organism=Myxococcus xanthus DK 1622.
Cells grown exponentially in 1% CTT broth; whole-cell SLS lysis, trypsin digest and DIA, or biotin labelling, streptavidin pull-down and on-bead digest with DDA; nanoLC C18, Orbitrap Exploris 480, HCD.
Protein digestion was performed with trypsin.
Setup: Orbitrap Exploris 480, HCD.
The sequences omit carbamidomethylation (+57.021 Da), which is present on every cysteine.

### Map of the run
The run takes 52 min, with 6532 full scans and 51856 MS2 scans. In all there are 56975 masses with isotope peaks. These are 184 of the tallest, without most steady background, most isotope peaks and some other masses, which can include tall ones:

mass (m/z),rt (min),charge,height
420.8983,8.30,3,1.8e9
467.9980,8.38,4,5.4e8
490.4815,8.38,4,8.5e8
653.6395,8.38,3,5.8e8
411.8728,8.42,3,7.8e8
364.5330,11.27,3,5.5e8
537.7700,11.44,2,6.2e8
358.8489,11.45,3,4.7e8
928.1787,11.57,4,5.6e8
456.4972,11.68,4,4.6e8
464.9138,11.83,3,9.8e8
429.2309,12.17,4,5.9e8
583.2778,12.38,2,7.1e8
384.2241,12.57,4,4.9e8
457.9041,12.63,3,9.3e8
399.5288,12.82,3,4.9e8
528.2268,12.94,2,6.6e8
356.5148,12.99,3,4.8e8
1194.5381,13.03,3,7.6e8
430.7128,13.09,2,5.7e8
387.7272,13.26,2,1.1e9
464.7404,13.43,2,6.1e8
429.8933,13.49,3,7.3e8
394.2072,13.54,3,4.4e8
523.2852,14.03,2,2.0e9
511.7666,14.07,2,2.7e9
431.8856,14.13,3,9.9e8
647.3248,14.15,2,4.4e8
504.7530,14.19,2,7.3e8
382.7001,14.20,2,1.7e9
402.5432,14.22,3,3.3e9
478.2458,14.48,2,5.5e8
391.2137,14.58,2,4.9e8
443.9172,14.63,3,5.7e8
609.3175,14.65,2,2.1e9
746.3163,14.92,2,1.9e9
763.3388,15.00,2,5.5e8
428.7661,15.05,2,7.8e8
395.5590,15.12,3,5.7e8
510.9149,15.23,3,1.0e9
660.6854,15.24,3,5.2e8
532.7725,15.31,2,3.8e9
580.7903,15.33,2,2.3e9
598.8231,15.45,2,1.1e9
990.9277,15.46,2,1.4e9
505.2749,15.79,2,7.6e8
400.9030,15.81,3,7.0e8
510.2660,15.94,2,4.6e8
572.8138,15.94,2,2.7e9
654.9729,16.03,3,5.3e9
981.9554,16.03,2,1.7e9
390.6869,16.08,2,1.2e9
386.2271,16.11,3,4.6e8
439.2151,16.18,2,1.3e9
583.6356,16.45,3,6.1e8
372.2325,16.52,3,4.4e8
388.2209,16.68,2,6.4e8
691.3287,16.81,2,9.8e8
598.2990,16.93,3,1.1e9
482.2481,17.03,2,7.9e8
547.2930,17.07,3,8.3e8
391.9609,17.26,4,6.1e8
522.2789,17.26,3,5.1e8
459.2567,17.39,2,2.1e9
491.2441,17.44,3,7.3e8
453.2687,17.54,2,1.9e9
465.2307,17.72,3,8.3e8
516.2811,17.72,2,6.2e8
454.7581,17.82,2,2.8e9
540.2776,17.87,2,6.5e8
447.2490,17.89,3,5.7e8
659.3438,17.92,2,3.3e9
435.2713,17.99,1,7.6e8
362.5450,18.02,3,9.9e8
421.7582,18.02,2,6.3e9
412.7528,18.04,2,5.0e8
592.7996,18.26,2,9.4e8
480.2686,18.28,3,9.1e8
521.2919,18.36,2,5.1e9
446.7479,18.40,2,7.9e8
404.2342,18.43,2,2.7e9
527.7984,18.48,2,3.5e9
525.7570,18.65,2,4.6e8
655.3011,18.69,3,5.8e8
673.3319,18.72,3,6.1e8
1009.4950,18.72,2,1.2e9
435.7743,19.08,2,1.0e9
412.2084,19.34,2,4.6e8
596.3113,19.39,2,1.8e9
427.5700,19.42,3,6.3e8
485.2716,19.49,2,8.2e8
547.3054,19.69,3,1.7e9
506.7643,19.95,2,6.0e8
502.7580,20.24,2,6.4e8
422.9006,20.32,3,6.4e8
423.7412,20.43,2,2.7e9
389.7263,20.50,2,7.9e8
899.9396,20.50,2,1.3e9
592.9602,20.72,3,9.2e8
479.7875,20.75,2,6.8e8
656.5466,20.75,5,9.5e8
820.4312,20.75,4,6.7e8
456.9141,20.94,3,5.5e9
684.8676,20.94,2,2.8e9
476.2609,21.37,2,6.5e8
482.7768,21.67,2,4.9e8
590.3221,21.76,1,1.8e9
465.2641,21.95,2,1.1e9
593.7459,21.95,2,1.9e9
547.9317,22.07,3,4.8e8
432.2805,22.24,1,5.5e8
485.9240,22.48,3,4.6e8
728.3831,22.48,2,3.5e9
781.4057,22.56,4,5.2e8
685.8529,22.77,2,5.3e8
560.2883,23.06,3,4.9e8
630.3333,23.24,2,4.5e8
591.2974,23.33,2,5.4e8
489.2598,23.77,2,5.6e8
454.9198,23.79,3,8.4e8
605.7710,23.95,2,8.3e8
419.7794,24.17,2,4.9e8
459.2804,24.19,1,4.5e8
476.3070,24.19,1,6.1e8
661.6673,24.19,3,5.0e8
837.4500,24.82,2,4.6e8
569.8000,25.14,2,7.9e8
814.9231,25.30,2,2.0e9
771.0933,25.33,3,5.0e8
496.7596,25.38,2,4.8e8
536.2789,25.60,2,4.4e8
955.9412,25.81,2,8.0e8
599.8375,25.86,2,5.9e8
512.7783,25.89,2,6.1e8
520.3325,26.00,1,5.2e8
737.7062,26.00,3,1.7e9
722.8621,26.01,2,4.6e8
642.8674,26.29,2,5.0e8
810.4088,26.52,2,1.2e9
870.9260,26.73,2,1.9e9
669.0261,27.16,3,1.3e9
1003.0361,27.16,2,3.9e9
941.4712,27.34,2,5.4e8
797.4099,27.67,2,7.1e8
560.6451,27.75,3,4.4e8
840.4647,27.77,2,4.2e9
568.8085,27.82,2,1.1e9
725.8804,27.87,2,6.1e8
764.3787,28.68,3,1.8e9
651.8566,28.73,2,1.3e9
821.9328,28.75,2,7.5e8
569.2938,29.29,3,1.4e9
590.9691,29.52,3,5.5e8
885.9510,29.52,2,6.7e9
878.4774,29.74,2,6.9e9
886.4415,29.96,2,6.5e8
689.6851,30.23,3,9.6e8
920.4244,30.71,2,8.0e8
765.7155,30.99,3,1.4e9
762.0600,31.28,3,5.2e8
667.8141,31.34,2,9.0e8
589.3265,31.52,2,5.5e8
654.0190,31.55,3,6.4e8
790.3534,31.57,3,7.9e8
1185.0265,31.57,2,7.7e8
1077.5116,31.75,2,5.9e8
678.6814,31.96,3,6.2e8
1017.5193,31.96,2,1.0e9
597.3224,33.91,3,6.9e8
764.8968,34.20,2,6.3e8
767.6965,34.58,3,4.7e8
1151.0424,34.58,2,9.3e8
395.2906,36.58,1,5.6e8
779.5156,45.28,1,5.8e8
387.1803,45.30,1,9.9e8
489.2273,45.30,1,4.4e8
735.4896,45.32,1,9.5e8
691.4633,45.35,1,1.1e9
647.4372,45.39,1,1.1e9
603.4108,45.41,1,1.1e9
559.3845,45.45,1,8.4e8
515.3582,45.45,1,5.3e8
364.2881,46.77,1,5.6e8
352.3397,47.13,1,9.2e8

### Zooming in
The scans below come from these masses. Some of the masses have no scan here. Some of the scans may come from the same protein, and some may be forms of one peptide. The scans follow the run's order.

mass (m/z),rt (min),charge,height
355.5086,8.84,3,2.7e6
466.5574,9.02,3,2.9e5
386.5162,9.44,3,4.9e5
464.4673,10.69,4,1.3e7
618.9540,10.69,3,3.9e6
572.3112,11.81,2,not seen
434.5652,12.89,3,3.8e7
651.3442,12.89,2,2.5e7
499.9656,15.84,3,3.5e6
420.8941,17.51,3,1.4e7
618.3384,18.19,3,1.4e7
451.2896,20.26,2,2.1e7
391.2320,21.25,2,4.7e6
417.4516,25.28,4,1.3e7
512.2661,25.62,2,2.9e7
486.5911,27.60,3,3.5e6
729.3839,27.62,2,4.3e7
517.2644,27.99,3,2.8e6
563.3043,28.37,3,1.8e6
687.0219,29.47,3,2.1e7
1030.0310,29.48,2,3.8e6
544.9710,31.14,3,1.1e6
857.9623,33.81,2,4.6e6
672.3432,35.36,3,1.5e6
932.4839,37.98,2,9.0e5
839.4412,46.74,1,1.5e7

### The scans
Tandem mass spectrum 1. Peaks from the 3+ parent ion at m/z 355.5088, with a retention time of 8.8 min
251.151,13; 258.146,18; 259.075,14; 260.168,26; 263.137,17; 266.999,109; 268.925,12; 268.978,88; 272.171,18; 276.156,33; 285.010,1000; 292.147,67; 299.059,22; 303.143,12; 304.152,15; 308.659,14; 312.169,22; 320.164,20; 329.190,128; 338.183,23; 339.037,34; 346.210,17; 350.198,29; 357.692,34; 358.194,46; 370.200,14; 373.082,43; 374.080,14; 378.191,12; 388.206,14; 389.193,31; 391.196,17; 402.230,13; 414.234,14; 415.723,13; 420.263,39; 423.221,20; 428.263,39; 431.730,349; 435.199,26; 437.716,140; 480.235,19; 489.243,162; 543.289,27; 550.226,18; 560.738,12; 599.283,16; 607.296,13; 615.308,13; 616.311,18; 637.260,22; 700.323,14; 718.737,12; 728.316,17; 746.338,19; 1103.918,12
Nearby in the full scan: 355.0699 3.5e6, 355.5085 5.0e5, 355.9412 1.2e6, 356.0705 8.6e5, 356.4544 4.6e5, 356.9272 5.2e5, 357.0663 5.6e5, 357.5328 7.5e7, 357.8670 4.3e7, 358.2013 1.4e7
Peaks accounted for: 431.73 (y7++), 489.24 (y8++), 329.19 (y3+), 428.26 (y4+), 350.20 (y6++), 543.29 (y5+), 435.20 (DYR internal), 312.17 (y3-NH3+), 637.26 (b5+), 423.22 (y7-NH3++), 480.24 (y8-H2O++), 550.23 (DYRD internal), 272.17 (y2+)
Call: SDYRDVGPR (near certain)

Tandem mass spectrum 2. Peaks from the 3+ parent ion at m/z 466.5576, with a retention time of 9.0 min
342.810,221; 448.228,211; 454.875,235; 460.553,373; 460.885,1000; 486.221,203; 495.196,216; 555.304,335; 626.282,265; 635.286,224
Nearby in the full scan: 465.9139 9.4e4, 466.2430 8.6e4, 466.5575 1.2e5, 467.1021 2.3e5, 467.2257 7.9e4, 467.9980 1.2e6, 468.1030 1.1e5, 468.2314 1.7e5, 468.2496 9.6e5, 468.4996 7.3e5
Peaks accounted for: none made
Call: no reliable match

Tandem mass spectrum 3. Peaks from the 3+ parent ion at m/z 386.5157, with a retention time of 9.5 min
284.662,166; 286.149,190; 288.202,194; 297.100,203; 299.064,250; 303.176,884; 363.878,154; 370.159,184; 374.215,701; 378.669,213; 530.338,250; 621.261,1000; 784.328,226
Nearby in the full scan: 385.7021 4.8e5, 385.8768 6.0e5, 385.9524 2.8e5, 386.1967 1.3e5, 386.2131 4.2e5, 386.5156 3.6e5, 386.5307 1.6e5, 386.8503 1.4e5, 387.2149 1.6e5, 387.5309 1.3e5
Peaks accounted for: 621.26 (b5+), 303.18 (y3+), 374.22 (y4+), 784.33 (b6+), 286.15 (y3-NH3+)
Call: ARYDDYAAGR (very likely)

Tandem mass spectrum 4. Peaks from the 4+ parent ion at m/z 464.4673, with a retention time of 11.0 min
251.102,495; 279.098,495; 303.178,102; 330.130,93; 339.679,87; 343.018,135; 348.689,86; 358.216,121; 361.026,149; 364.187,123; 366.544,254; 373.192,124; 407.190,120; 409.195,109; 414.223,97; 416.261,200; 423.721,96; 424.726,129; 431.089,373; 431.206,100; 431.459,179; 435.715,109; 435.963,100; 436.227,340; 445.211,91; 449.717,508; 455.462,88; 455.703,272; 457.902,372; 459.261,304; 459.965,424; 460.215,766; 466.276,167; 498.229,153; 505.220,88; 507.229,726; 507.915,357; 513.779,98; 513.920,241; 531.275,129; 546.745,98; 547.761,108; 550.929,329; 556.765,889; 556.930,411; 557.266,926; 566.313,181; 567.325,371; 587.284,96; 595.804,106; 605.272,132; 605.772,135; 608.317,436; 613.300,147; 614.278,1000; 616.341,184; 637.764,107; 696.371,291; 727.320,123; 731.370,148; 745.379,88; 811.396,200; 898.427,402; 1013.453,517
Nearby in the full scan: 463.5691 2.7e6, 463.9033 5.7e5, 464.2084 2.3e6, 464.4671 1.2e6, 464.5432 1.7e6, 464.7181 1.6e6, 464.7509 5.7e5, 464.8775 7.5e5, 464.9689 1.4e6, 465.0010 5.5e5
Peaks accounted for: 460.22 (precursor-NH3++++), 608.32 (y5+), 459.97 (precursor-H2O++++), 556.93 (y14+++), 436.23 (y3+), 513.92 (y13+++), 373.19 (y6++), 364.19 (y6-H2O++), 435.72 (y15++++), 435.96 (y15++++ iso1), 546.75 (b10-H2O++), 423.72 (y7++), 505.22 (b9++), 745.38 (y6+)
Call: DAEHRGDEVTHTAFNR (very likely)
Probable second peptide in the scan: YDVDSDETYRK, charge 3, m/z 464.21; its peaks: 279.10 (b2+), 466.28 (y3+), 567.33 (y4+), 696.37 (y5+), 811.40 (y6+), 898.43 (y7+), 1013.45 (y8+)

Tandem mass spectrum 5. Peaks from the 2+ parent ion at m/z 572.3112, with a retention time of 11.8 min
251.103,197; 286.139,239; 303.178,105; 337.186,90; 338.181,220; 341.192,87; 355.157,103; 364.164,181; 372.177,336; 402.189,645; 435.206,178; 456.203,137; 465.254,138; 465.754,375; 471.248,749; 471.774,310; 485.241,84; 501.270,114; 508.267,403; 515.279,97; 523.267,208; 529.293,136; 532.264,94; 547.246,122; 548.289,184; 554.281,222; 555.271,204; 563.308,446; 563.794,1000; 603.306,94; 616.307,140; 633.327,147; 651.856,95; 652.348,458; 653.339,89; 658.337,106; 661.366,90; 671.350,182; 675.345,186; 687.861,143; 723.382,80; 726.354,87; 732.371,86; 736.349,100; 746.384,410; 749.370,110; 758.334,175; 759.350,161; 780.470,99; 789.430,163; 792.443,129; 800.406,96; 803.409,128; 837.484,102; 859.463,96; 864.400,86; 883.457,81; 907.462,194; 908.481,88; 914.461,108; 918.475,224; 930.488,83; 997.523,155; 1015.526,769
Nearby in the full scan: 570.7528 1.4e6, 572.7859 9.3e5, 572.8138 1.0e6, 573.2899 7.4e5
Peaks accounted for: 563.79 (precursor-NH3++), 1015.53 (y9+), 563.31 (precursor-H2O++), 508.27 (y9++), 918.48 (y8+), 548.29 (y5+), 364.16 (y3+), 435.21 (y4+), 789.43 (y7+), 997.52 (b9+), 465.25 (b4-H2O+), 837.48 (b8+), 780.47 (b7+), 661.37 (y6+), 337.19 (b3-H2O+)
Call: KPEQILAGCK (near certain)

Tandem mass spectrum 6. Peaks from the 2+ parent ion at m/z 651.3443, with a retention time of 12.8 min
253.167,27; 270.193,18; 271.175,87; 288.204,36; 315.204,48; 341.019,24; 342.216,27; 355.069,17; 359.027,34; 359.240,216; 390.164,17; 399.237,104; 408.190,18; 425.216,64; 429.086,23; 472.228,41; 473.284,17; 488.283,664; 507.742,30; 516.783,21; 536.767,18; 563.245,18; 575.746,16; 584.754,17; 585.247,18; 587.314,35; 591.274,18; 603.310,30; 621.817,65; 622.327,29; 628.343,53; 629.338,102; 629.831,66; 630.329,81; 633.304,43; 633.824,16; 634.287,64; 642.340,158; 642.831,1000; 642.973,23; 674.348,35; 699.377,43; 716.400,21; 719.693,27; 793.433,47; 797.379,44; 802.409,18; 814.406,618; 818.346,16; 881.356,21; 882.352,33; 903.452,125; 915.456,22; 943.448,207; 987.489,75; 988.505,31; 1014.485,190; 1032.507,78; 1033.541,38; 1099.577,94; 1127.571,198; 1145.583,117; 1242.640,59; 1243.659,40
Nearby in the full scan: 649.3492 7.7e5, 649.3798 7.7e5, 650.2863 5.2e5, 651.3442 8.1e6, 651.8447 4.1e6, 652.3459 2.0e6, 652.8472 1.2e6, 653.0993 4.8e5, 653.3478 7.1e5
Peaks accounted for: 642.83 (precursor-NH3++), 488.28 (y4+), 814.41 (b7+), 359.24 (y3+), 943.45 (b8+), 1127.57 (b10+), 1014.49 (b9+), 642.34 (precursor-H2O++), 903.45 (y8+), 1145.58 (y10+), 399.24 (b3+), 1099.58 (a10+), 271.18 (y2-NH3+), 1032.51 (y9+), 628.34 (b5+), 797.38 (b7-NH3+), 699.38 (b6+), 472.23 (b8++), 288.20 (y2+), 674.35 (y6+), 603.31 (y5+), 507.74 (b9++), 253.17 (b2-NH3+), 342.22 (y3-NH3+), 915.46 (a8+), 802.41 (y7+), 270.19 (b2+)
Call: RLETQADEALR (near certain)

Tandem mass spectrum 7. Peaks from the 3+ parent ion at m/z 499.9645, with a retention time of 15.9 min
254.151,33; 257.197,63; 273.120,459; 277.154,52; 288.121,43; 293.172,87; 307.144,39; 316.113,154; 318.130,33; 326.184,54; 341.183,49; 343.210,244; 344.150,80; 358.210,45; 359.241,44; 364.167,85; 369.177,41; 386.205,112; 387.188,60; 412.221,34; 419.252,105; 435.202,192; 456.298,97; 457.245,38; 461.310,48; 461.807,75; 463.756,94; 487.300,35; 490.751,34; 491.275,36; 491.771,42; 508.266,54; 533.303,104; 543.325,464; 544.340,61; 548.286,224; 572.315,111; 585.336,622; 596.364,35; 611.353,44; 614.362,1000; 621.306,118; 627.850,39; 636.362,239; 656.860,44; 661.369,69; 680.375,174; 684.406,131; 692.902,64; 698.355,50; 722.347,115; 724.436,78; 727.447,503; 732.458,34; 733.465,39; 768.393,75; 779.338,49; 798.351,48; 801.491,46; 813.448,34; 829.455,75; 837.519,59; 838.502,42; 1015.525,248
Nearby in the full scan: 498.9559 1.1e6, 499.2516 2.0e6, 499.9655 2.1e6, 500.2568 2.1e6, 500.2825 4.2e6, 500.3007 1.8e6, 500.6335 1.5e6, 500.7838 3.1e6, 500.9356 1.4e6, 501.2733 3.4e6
Against scan 5, the neutral mass is about 354.26 Da heavier. Recurring here: that scan's y3+, y4+, y5+, y6+, y9+ and y9++.
Peaks accounted for: 1015.53 (y9+), 636.36 (y11++), 548.29 (y5+), 435.20 (y4+), 572.32 (y10++), 364.17 (y3+), 661.37 (y6+), 692.90 (y12++), 837.52 (b7+), 508.27 (y9++), 627.85 (y11-NH3++), 307.14 (y2+)
Call: LIKKPEQILAGCK (near certain)

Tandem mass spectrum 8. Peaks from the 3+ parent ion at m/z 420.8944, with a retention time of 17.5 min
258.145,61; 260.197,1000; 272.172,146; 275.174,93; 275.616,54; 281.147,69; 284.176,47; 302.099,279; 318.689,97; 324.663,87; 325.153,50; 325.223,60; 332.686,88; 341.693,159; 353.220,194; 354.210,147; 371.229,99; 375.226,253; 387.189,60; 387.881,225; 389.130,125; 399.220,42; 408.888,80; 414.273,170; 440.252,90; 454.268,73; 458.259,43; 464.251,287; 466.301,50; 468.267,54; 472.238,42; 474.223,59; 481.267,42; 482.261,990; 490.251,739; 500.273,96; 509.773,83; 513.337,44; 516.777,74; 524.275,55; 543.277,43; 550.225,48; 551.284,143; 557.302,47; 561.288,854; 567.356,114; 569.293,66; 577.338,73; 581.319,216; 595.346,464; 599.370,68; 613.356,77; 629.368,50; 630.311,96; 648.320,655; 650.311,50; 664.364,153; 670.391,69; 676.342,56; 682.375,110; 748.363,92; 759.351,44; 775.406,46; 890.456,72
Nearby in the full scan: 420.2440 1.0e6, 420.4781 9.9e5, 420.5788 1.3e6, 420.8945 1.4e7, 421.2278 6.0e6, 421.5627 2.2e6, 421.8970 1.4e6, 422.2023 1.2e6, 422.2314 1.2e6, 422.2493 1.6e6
Peaks accounted for: 260.20 (y2+), 482.26 (b4-H2O+), 561.29 (y5+), 490.25 (y4+), 648.32 (y6+), 595.35 (b5-H2O+), 302.10 (ADD internal), 375.23 (y3+), 353.22 (b3-H2O+), 341.69 (b6-H2O++), 389.13 (SADD internal), 682.38 (b6-H2O+), 371.23 (b3+), 500.27 (b4+), 630.31 (y6-H2O+), 324.66 (y6++), 509.77 (y9++), 613.36 (b5+), 281.15 (y5++), 258.15 (KE internal), 387.19 (LSAD internal), 458.26 (KELS internal), 543.28 (y5-H2O+), 472.24 (y4-H2O+)
Call: ELKELSADDLK (near certain)

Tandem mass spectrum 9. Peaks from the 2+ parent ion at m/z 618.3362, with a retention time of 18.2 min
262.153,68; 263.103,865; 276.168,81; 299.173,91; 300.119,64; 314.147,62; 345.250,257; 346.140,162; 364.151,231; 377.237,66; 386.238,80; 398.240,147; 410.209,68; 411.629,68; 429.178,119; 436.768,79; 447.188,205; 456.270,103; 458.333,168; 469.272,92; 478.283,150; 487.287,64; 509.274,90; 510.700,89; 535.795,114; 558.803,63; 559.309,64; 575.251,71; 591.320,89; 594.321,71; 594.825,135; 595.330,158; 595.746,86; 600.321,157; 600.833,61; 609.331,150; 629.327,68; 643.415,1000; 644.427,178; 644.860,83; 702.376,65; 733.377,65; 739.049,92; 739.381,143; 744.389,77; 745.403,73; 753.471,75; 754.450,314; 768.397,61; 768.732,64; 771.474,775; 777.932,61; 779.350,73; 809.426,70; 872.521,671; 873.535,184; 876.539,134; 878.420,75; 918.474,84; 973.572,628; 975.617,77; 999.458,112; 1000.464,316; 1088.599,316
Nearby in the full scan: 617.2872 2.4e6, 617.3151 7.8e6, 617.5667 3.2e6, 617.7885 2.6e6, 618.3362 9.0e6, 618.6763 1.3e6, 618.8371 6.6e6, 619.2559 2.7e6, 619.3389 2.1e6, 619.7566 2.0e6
Peaks accounted for: 643.42 (y6+), 263.10 (b2+), 771.47 (y7+), 872.52 (y8+), 973.57 (y9+), 1088.60 (y10+), 754.45 (y7-NH3+), 345.25 (y3+), 364.15 (b3+), 447.19 (b4-H2O+), 458.33 (y4+), 346.14 (b3-H2O+), 609.33 (precursor-H2O++), 478.28 (y9-H2O++), 398.24 (GQIV internal), 535.80 (y10-H2O++), 299.17 (GQI internal), 386.24 (y7++), 436.77 (y8++), 575.25 (b5-H2O+), 487.29 (y9++), 314.15 (QGQ internal)
Call: FDTTQGQIVVK (near certain)

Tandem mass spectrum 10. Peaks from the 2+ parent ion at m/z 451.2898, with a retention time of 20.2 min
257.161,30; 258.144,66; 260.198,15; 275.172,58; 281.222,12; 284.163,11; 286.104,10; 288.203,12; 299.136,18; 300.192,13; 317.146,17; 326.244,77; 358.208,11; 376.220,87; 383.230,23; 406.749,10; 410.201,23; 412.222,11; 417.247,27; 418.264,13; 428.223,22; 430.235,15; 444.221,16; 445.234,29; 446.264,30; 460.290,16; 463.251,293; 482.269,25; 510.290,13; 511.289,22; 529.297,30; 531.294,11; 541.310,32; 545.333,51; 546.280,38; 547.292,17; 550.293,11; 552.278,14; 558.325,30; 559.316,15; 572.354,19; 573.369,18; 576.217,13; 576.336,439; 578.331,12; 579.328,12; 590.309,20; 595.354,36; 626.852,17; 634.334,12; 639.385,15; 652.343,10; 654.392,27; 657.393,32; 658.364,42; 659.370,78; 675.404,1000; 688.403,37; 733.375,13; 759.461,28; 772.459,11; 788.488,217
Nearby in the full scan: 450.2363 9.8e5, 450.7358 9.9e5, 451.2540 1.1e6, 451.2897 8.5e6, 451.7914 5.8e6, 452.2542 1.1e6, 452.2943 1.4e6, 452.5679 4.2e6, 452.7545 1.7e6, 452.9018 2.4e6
Peaks accounted for: 675.40 (y6+), 576.34 (y5+), 463.25 (y4+), 788.49 (y7+), 376.22 (y3+), 326.24 (b3+), 258.14 (y2-NH3+), 275.17 (y2+), 657.39 (y6-H2O+), 257.16 (y2-H2O+), 558.33 (y5-H2O+), 299.14 (STQ-H2O internal), 317.15 (STQ internal), 300.19 (VLS internal), 358.21 (y3-H2O+)
Call: LLVLSTQK (near certain)

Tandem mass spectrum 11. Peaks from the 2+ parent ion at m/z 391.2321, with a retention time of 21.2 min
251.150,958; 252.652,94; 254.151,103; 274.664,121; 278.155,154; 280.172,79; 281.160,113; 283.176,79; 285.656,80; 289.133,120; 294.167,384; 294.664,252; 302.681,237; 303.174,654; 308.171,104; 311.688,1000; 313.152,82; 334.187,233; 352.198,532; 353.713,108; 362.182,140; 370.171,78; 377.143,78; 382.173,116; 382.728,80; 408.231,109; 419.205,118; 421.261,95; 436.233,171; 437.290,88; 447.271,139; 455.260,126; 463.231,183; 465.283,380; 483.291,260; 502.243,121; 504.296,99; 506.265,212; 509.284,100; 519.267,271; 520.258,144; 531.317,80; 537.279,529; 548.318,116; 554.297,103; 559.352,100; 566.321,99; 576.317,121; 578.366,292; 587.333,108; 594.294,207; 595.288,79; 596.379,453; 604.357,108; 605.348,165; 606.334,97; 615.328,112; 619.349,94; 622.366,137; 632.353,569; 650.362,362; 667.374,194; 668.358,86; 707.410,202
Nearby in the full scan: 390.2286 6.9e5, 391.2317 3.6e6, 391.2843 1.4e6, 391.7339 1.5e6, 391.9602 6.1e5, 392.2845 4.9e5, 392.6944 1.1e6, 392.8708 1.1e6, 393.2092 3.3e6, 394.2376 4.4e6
Peaks accounted for: 632.35 (b6-H2O+), 352.20 (IHT internal), 537.28 (b5+), 596.38 (y5+), 465.28 (y4-H2O+), 650.36 (b6+), 578.37 (y5-H2O+), 519.27 (b5-H2O+), 483.29 (y4+), 334.19 (IHT-H2O internal), 707.41 (y6-NH3+), 436.23 (b4+), 520.26 (b5-NH3+), 622.37 (a6+), 419.21 (b4-NH3+), 281.16 (b3-H2O+), 353.71 (y6-H2O++), 509.28 (a5+)
Call: GQIHTLL (near certain)

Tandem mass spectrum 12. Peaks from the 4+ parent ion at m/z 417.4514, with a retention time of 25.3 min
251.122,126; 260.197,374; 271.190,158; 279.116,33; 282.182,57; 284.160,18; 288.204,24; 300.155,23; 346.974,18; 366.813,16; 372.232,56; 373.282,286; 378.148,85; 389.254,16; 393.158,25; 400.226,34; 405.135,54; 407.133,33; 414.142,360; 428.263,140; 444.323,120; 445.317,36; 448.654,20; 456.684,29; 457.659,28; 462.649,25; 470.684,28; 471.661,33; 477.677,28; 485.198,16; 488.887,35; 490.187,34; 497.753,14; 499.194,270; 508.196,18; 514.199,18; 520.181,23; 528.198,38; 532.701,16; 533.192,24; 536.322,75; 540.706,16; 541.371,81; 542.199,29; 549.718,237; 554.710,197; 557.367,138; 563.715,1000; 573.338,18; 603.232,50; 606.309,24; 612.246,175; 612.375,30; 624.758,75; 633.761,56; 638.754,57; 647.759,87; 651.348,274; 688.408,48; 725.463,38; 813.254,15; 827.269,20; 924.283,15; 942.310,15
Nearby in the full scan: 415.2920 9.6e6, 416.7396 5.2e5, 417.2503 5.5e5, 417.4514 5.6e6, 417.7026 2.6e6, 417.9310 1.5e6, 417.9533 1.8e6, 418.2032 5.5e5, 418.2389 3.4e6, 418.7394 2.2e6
Peaks accounted for: none made
Call: no confident match

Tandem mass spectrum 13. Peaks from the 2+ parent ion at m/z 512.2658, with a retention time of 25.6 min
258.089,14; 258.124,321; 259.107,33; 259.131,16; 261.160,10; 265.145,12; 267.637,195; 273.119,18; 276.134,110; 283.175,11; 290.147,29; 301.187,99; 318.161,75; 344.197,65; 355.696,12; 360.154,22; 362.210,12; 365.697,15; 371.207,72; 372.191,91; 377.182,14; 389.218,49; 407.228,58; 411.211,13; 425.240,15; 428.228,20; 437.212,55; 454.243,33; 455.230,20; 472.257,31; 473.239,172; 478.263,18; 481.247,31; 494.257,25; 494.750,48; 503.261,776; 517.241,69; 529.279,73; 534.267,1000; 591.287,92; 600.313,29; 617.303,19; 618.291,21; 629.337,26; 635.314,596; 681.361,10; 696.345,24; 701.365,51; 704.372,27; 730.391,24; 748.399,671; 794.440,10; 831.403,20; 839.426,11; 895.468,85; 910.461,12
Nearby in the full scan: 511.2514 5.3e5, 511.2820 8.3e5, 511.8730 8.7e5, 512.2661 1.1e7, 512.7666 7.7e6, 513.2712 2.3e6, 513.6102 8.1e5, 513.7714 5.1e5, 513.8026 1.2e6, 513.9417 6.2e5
Peaks accounted for: 534.27 (y4+), 503.26 (precursor-H2O++), 748.40 (y6+), 635.31 (y5+), 258.12 (b2-H2O+), 267.64 (y4++), 473.24 (b4-NH3+), 276.13 (b2+), 372.19 (b3-NH3+), 895.47 (y7+), 318.16 (y5++), 371.21 (b3-H2O+), 517.24 (y4-NH3+), 344.20 (FIT-H2O internal), 437.21 (y3+), 389.22 (b3+), 259.11 (b2-NH3+), 472.26 (b4-H2O+), 290.15 (y2+), 730.39 (y6-H2O+), 360.15 (PFD internal), 618.29 (y5-NH3+), 831.40 (b7-H2O+), 617.30 (y5-H2O+), 273.12 (y2-NH3+), 365.70 (y6-H2O++), 362.21 (FIT internal), 261.16 (FI internal)
Call: QFITPFDR (near certain)

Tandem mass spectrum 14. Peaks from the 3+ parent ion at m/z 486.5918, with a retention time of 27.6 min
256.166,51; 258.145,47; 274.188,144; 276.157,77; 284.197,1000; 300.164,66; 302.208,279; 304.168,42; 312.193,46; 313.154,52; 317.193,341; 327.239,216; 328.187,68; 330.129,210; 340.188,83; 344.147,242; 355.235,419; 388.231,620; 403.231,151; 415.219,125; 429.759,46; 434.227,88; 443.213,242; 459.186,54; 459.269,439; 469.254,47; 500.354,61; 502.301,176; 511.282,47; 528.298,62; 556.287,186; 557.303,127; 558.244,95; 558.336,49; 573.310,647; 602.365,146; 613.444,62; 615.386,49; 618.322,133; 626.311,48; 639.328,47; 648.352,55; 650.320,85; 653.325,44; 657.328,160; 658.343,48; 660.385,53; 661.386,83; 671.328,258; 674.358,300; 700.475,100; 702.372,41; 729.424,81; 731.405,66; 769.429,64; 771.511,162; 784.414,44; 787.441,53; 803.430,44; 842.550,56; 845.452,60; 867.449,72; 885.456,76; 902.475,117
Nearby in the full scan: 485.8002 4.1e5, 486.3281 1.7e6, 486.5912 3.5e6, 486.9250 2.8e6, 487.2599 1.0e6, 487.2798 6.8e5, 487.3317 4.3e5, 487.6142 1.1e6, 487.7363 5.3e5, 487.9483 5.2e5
Peaks accounted for: 573.31 (y6+), 388.23 (y4+), 459.27 (y5+), 317.19 (y3+), 674.36 (y7+), 671.33 (b6+), 443.21 (b4+), 344.15 (b3+), 330.13 (DDV internal), 657.33 (y7-NH3+), 415.22 (a4+), 902.48 (y9+), 885.46 (b8+), 867.45 (b8-H2O+), 328.19 (DVL internal), 300.16 (y3-NH3+), 769.43 (y8-H2O+), 787.44 (y8+), 784.41 (b7+)
Call: IDDVLDLTNAAAAR (near certain)

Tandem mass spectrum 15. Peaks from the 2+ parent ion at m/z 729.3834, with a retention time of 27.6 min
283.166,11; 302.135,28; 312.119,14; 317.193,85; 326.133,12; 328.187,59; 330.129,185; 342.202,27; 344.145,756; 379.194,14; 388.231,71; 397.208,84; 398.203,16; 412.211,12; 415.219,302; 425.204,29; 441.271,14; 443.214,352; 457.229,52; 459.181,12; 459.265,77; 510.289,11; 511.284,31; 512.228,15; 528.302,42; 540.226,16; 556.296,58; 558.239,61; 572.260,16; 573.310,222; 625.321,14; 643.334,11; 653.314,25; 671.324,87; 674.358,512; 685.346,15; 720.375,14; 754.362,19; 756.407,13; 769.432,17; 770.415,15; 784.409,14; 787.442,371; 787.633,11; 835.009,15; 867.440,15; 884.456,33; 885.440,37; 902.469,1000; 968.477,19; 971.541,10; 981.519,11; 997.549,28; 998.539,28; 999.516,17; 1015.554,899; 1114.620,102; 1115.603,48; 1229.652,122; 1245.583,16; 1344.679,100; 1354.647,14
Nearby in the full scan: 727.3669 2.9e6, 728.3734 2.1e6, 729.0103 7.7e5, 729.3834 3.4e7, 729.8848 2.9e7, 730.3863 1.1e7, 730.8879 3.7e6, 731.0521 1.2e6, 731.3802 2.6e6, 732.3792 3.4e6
Same neutral mass as scan 14, at another charge and at about the same time. The peaks in common include that scan's b7+, y3+, y4+, y5+, y6+, y7+, y8+ and y9+.
Peaks accounted for: 902.47 (y9+), 1015.55 (y10+), 344.15 (b3+), 674.36 (y7+), 787.44 (y8+), 443.21 (b4+), 415.22 (a4+), 573.31 (y6+), 330.13 (DDV internal), 1229.65 (y12+), 1114.62 (y11+), 1344.68 (y13+), 671.32 (b6+), 317.19 (y3+), 459.27 (y5+), 388.23 (y4+), 328.19 (DVL internal), 556.30 (b5+), 528.30 (a5+), 884.46 (y9-H2O+), 425.20 (b4-H2O+), 997.55 (y10-H2O+), 342.20 (LDL internal), 653.31 (b6-H2O+), 769.43 (y8-H2O+), 770.42 (y8-NH3+), 867.44 (b8-H2O+), 784.41 (b7+), 720.38 (precursor-H2O++), 441.27 (VLDL internal), 326.13 (b3-H2O+), 643.33 (a6+)
Call: IDDVLDLTNAAAAR (near certain)

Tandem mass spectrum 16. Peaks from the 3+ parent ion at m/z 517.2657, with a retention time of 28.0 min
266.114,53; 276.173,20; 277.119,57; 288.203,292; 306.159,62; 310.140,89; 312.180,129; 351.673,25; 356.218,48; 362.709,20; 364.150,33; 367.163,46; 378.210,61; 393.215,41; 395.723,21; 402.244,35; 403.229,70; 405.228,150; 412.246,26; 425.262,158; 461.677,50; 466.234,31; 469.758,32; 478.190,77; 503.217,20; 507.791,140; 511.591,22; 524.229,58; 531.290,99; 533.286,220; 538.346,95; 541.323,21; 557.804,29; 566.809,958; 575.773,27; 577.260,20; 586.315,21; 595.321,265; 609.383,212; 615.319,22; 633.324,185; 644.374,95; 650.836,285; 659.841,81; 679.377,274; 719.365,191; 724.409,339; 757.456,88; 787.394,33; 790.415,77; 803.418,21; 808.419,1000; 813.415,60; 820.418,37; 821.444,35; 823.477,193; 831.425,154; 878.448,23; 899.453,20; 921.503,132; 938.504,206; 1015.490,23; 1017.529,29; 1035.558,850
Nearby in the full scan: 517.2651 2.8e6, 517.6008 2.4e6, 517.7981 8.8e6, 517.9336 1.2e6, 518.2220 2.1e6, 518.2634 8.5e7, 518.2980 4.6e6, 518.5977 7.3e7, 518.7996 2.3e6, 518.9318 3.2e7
Peaks accounted for: 533.29 (y4+), 719.37 (y5+), 633.32 (b5+), 831.43 (b7+), 405.23 (y3+), 306.16 (y2+), 813.42 (b7-H2O+), 820.42 (y6+), 351.67 (y5-NH3++), 615.32 (b5-H2O+), 511.59 (precursor-NH3+++), 899.45 (y7-H2O+), 276.17 (b2+)
Call: KFELDPTWQVMR (very likely)
Probable second peptide in the scan: SFEGPPDVDALLHR, charge 3, m/z 518.26; its peaks: 312.18 (y2+), 364.15 (b3+), 425.26 (y3+), 538.35 (y4+), 609.38 (y5+), 724.41 (y6+), 823.48 (y7+), 938.50 (y8+), 1035.56 (y9+)

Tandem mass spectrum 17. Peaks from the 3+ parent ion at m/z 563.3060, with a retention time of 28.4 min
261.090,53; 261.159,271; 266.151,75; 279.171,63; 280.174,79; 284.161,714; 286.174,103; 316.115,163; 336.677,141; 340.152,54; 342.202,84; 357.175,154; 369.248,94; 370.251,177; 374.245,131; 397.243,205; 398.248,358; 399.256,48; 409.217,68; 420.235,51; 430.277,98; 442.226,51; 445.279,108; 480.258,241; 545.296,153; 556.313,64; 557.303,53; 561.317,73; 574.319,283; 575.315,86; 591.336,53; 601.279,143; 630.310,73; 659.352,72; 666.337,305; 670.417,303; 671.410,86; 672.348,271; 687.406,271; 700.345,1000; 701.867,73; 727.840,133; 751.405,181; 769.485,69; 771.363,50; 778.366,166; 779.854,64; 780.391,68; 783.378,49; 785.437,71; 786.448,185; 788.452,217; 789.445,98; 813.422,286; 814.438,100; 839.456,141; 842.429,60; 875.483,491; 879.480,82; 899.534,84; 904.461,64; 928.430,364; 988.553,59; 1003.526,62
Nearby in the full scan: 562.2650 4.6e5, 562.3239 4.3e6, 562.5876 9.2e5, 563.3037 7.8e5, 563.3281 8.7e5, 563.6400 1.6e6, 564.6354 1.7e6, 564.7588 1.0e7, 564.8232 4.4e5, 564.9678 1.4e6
Peaks accounted for: 700.35 (b6+), 284.16 (PSV internal), 875.48 (y8+), 813.42 (b7+), 574.32 (y5+), 687.41 (y6+), 672.35 (a6+), 788.45 (y7+), 397.24 (PSVI internal), 601.28 (b5+), 445.28 (y4+), 266.15 (PSV-H2O internal), 785.44 (a7+), 556.31 (y5-H2O+), 988.55 (y9+), 557.30 (precursor-H2O+++), 261.09 (b2+), 442.23 (b8-NH3++)
Call: MERPSVISTLEQAVK (near certain)

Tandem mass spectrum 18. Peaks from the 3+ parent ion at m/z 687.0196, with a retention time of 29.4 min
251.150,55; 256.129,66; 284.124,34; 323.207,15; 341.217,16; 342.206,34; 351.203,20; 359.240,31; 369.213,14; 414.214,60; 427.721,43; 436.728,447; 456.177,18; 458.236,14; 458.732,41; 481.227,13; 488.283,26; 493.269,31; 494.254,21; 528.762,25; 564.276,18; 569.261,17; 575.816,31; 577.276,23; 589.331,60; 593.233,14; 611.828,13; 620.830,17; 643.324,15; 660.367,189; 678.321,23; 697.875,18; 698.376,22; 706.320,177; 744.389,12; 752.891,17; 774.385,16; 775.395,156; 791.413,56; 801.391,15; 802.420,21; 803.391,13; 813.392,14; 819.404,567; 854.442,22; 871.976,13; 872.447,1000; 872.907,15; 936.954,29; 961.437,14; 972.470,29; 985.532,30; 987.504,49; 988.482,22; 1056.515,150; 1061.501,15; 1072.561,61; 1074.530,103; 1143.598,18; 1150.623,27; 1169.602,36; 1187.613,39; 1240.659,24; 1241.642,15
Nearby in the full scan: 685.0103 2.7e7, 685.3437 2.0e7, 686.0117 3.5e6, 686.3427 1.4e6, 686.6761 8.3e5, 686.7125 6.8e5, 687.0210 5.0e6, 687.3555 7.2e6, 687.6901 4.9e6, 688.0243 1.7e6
Peaks accounted for: 872.45 (y8+), 819.40 (b6+), 436.73 (y8++), 660.37 (y6+), 706.32 (b5+), 775.40 (y7+), 1056.52 (b9-H2O+), 1074.53 (b9+), 256.13 (PAS internal), 1072.56 (y10+), 589.33 (y5+), 414.21 (b3+), 791.41 (a6+), 251.15 (b2+), 987.50 (b8+), 427.72 (y8-H2O++), 458.73 (b7++), 1187.61 (b10+), 1169.60 (b10-H2O+), 284.12 (PDA internal), 359.24 (y3+), 493.27 (y9++), 985.53 (y9+), 488.28 (y4+), 528.76 (b9-H2O++), 1240.66 (y12+), 678.32 (a5+), 577.28 (b4+), 854.44 (y8-H2O+), 494.25 (b8++), 1143.60 (y11+), 456.18 (YYE internal), 569.26 (YYEI internal), 620.83 (y12++), 801.39 (b6-H2O+), 369.21 (IPAS internal), 593.23 (HYYE internal), 611.83 (y12-H2O++)
Call: LHYYEIPASLPDATELAR (near certain)

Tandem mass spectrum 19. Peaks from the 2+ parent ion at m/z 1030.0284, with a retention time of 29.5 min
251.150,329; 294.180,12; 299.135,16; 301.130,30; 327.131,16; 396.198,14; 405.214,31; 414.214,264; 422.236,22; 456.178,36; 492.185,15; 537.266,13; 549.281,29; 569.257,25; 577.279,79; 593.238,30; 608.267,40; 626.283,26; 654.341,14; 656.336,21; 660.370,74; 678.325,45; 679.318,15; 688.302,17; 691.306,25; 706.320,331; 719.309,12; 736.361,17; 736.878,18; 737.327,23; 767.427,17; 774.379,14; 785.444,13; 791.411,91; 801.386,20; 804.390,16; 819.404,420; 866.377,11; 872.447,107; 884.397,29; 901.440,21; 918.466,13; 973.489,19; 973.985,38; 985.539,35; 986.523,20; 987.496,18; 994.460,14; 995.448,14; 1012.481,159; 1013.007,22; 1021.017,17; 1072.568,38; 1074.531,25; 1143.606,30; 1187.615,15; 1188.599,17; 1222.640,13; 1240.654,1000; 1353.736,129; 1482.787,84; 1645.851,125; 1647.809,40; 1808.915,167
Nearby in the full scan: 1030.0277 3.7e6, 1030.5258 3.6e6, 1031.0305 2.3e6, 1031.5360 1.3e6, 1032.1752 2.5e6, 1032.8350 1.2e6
The same neutral mass as scan 18, in a different charge state and at about the same time. The peaks in common include that scan's b9+, b10+, y6+, y8+, y9+, y10+, y11+ and y12+.
Peaks accounted for: 1240.65 (y12+), 819.40 (b6+), 706.32 (b5+), 251.15 (b2+), 414.21 (b3+), 1808.92 (y16+), 1353.74 (y13+), 1645.85 (y15+), 872.45 (y8+), 791.41 (a6+), 1482.79 (y14+), 577.28 (b4+), 660.37 (y6+), 678.33 (a5+), 973.99 (y17++ iso1), 1072.57 (y10+), 456.18 (YYE internal), 985.54 (y9+), 593.24 (HYYE internal), 1143.61 (y11+), 301.13 (HY internal), 549.28 (a4+), 1074.53 (b9+), 801.39 (b6-H2O+), 973.49 (y17++), 987.50 (b8+), 688.30 (b5-H2O+), 1021.02 (precursor-H2O++), 1187.62 (b10+), 1222.64 (y12-H2O+)
Call: LHYYEIPASLPDATELAR (near certain)

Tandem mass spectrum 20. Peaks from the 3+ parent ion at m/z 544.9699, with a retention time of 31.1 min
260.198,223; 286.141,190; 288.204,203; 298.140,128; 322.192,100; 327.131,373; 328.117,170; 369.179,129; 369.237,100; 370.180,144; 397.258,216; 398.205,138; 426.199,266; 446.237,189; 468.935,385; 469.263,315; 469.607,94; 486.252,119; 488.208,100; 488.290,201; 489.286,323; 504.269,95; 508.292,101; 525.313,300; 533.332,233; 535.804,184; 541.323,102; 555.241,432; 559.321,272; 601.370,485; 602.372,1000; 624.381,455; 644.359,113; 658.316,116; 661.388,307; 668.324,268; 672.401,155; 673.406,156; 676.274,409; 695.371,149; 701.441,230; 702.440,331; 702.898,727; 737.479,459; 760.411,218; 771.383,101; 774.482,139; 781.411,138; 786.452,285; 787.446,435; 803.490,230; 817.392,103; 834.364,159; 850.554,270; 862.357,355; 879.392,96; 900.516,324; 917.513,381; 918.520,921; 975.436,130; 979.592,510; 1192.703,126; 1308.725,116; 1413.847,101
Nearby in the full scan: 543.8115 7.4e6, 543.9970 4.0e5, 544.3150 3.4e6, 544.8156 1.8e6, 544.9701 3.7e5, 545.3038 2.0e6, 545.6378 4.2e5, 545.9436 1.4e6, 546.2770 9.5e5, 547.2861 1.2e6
Peaks accounted for: 702.90 (y12++), 979.59 (y8+), 737.48 (y6+), 624.38 (y5+), 555.24 (b5+), 468.94 (y12+++), 327.13 (PDN internal), 525.31 (y4+), 850.55 (y7+), 668.32 (PDNVEI internal), 426.20 (PDNV internal), 260.20 (y2+), 760.41 (y13++), 397.26 (y3+), 1192.70 (y10+), 508.29 (y4-NH3+), 369.24 (y6++)
Call: IDPDNVEILVQHLK (near certain)
Probable second peptide in the scan: RDESMGWLQSIVSK, charge 3, m/z 545.94; its peaks: 488.21 (b4+), 533.33 (y5+), 661.39 (y6+), 676.27 (b6+), 862.36 (b7+), 975.44 (b8+)

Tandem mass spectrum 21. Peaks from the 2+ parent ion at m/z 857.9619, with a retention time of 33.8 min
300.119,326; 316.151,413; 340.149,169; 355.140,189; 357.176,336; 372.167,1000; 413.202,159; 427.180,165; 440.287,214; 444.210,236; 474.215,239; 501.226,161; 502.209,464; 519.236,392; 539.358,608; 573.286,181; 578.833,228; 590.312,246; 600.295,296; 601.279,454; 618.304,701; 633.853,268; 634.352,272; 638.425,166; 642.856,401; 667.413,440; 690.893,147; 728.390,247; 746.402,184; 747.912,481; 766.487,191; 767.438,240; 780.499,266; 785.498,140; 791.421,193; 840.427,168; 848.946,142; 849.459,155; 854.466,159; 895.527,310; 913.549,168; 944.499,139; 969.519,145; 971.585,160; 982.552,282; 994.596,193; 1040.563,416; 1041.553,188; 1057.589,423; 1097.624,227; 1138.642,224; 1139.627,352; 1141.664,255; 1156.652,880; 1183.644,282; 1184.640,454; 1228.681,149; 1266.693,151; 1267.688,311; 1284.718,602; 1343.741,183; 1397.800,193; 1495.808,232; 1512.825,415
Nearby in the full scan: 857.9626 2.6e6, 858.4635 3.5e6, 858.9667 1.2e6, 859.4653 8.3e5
Peaks accounted for: none made
Call: none found

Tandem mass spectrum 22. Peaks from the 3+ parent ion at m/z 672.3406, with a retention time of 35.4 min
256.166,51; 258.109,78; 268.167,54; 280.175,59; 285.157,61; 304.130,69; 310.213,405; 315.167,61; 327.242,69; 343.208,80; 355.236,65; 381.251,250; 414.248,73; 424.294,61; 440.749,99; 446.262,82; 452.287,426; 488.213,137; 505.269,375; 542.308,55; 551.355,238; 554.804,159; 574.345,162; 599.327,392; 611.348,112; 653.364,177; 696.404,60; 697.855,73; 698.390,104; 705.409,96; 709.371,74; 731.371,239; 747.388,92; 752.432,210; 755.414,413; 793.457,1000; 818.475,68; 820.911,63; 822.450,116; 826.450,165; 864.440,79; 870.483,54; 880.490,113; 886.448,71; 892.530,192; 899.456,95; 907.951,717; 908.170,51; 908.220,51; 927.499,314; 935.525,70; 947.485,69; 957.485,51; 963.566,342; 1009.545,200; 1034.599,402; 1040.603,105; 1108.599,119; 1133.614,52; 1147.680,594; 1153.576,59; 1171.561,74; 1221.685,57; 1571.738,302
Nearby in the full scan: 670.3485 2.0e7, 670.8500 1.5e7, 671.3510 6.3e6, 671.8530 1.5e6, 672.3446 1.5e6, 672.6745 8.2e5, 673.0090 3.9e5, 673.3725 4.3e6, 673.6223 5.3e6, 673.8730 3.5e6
Peaks accounted for: 907.95 (y17++), 731.37 (y6+), 826.45 (y7-H2O+), 747.39 (y14++), 864.44 (y16++), 1171.56 (b12+), 697.86 (y13++), 820.91 (y15++), 957.49 (y18++)
Call: TVSSFVGLATGELPFQDPK and a sodium ion in place of a proton (+21.982 Da), position not fixed by the fragments (toss-up)

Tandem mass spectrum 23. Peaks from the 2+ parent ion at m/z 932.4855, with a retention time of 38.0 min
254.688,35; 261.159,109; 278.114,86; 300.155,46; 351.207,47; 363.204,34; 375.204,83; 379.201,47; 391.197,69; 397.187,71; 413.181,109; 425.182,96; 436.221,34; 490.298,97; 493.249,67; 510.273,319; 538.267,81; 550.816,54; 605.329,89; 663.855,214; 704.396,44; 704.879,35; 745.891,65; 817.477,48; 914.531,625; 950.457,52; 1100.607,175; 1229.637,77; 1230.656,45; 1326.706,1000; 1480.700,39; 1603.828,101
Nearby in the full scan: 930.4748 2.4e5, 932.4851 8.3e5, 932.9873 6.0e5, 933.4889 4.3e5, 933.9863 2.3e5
Peaks accounted for: 1326.71 (y11+), 914.53 (y8+), 510.27 (a5+), 663.86 (y11++), 1100.61 (y9+), 261.16 (b2+), 413.18 (PEW internal), 1603.83 (y14+), 490.30 (y4+), 605.33 (y5+), 278.11 (GGY internal), 375.20 (b4+), 538.27 (b5+), 1229.64 (y10+), 391.20 (LGGY internal), 550.82 (y9++), 950.46 (b8+), 817.48 (y7+), 704.40 (y6+)
Call: FLGGYPEWPLVDTTLR (near certain)

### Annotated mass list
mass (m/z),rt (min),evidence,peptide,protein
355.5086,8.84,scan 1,SDYRDVGPR,Phosphate transport regulator (Q1DA21)
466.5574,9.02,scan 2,unknown,-
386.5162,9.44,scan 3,ARYDDYAAGR,Fatty acid desaturase family protein (Q1DFH6)
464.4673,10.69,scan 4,DAEHRGDEVTHTAFNR,Phosphate transport regulator (Q1DA21)
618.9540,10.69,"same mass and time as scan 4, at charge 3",DAEHRGDEVTHTAFNR,Phosphate transport regulator (Q1DA21)
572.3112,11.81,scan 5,KPEQILAGCK,Phosphate transport regulator (Q1DA21)
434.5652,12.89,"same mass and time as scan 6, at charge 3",RLETQADEALR,Phosphate transport regulator (Q1DA21)
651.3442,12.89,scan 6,RLETQADEALR,Phosphate transport regulator (Q1DA21)
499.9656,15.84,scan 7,LIKKPEQILAGCK,Phosphate transport regulator (Q1DA21)
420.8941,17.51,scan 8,ELKELSADDLK,rpmC
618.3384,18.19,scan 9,FDTTQGQIVVK,Peptidyl-prolyl cis-trans isomerase (Q1D5X7)
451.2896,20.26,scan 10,LLVLSTQK,Phosphate transport regulator (Q1DA21)
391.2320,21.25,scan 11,GQIHTLL,Phosphate transport regulator (Q1DA21)
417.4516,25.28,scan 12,unknown,-
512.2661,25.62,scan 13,QFITPFDR,Phosphate transport regulator (Q1DA21)
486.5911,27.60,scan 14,IDDVLDLTNAAAAR,Phosphate transport regulator (Q1DA21)
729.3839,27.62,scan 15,IDDVLDLTNAAAAR,Phosphate transport regulator (Q1DA21)
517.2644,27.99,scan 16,KFELDPTWQVMR,Fatty acid desaturase family protein (Q1DFH6)
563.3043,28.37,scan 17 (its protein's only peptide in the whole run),MERPSVISTLEQAVK,uppS (rests on one peptide)
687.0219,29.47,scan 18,LHYYEIPASLPDATELAR,Phosphate transport regulator (Q1DA21)
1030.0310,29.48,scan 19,LHYYEIPASLPDATELAR,Phosphate transport regulator (Q1DA21)
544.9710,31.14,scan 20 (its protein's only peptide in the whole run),IDPDNVEILVQHLK,"ATP-dependent helicase, DEAD/DEAH box family (Q1D5Q8) (rests on one peptide)"
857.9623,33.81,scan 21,unknown,-
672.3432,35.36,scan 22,"TVSSFVGLATGELPFQDPK and a sodium ion in place of a proton (+21.982 Da), position not fixed by the fragments (only a guess)","Peptidyl-prolyl cis-trans isomerase (Q1D5X7), if the peptide is right"
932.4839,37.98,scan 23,FLGGYPEWPLVDTTLR,Fatty acid desaturase family protein (Q1DFH6)
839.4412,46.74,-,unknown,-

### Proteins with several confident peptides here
- Scans 1, 4, 5, 6, 7, 10, 11, 13, 14, 15, 18 and 19: 10 peptides of Phosphate transport regulator (MXAN_2281, Q1DA21). These scans cover residues 35-43, 49-64, 68-82, 85-124, 134-146 and 150-160 of its 208 residues.
- Scans 3, 16 and 23: 3 peptides of Fatty acid desaturase family protein (MXAN_0317, Q1DFH6). These scans cover residues 94-103, 110-125 and 219-230 of its 264 residues.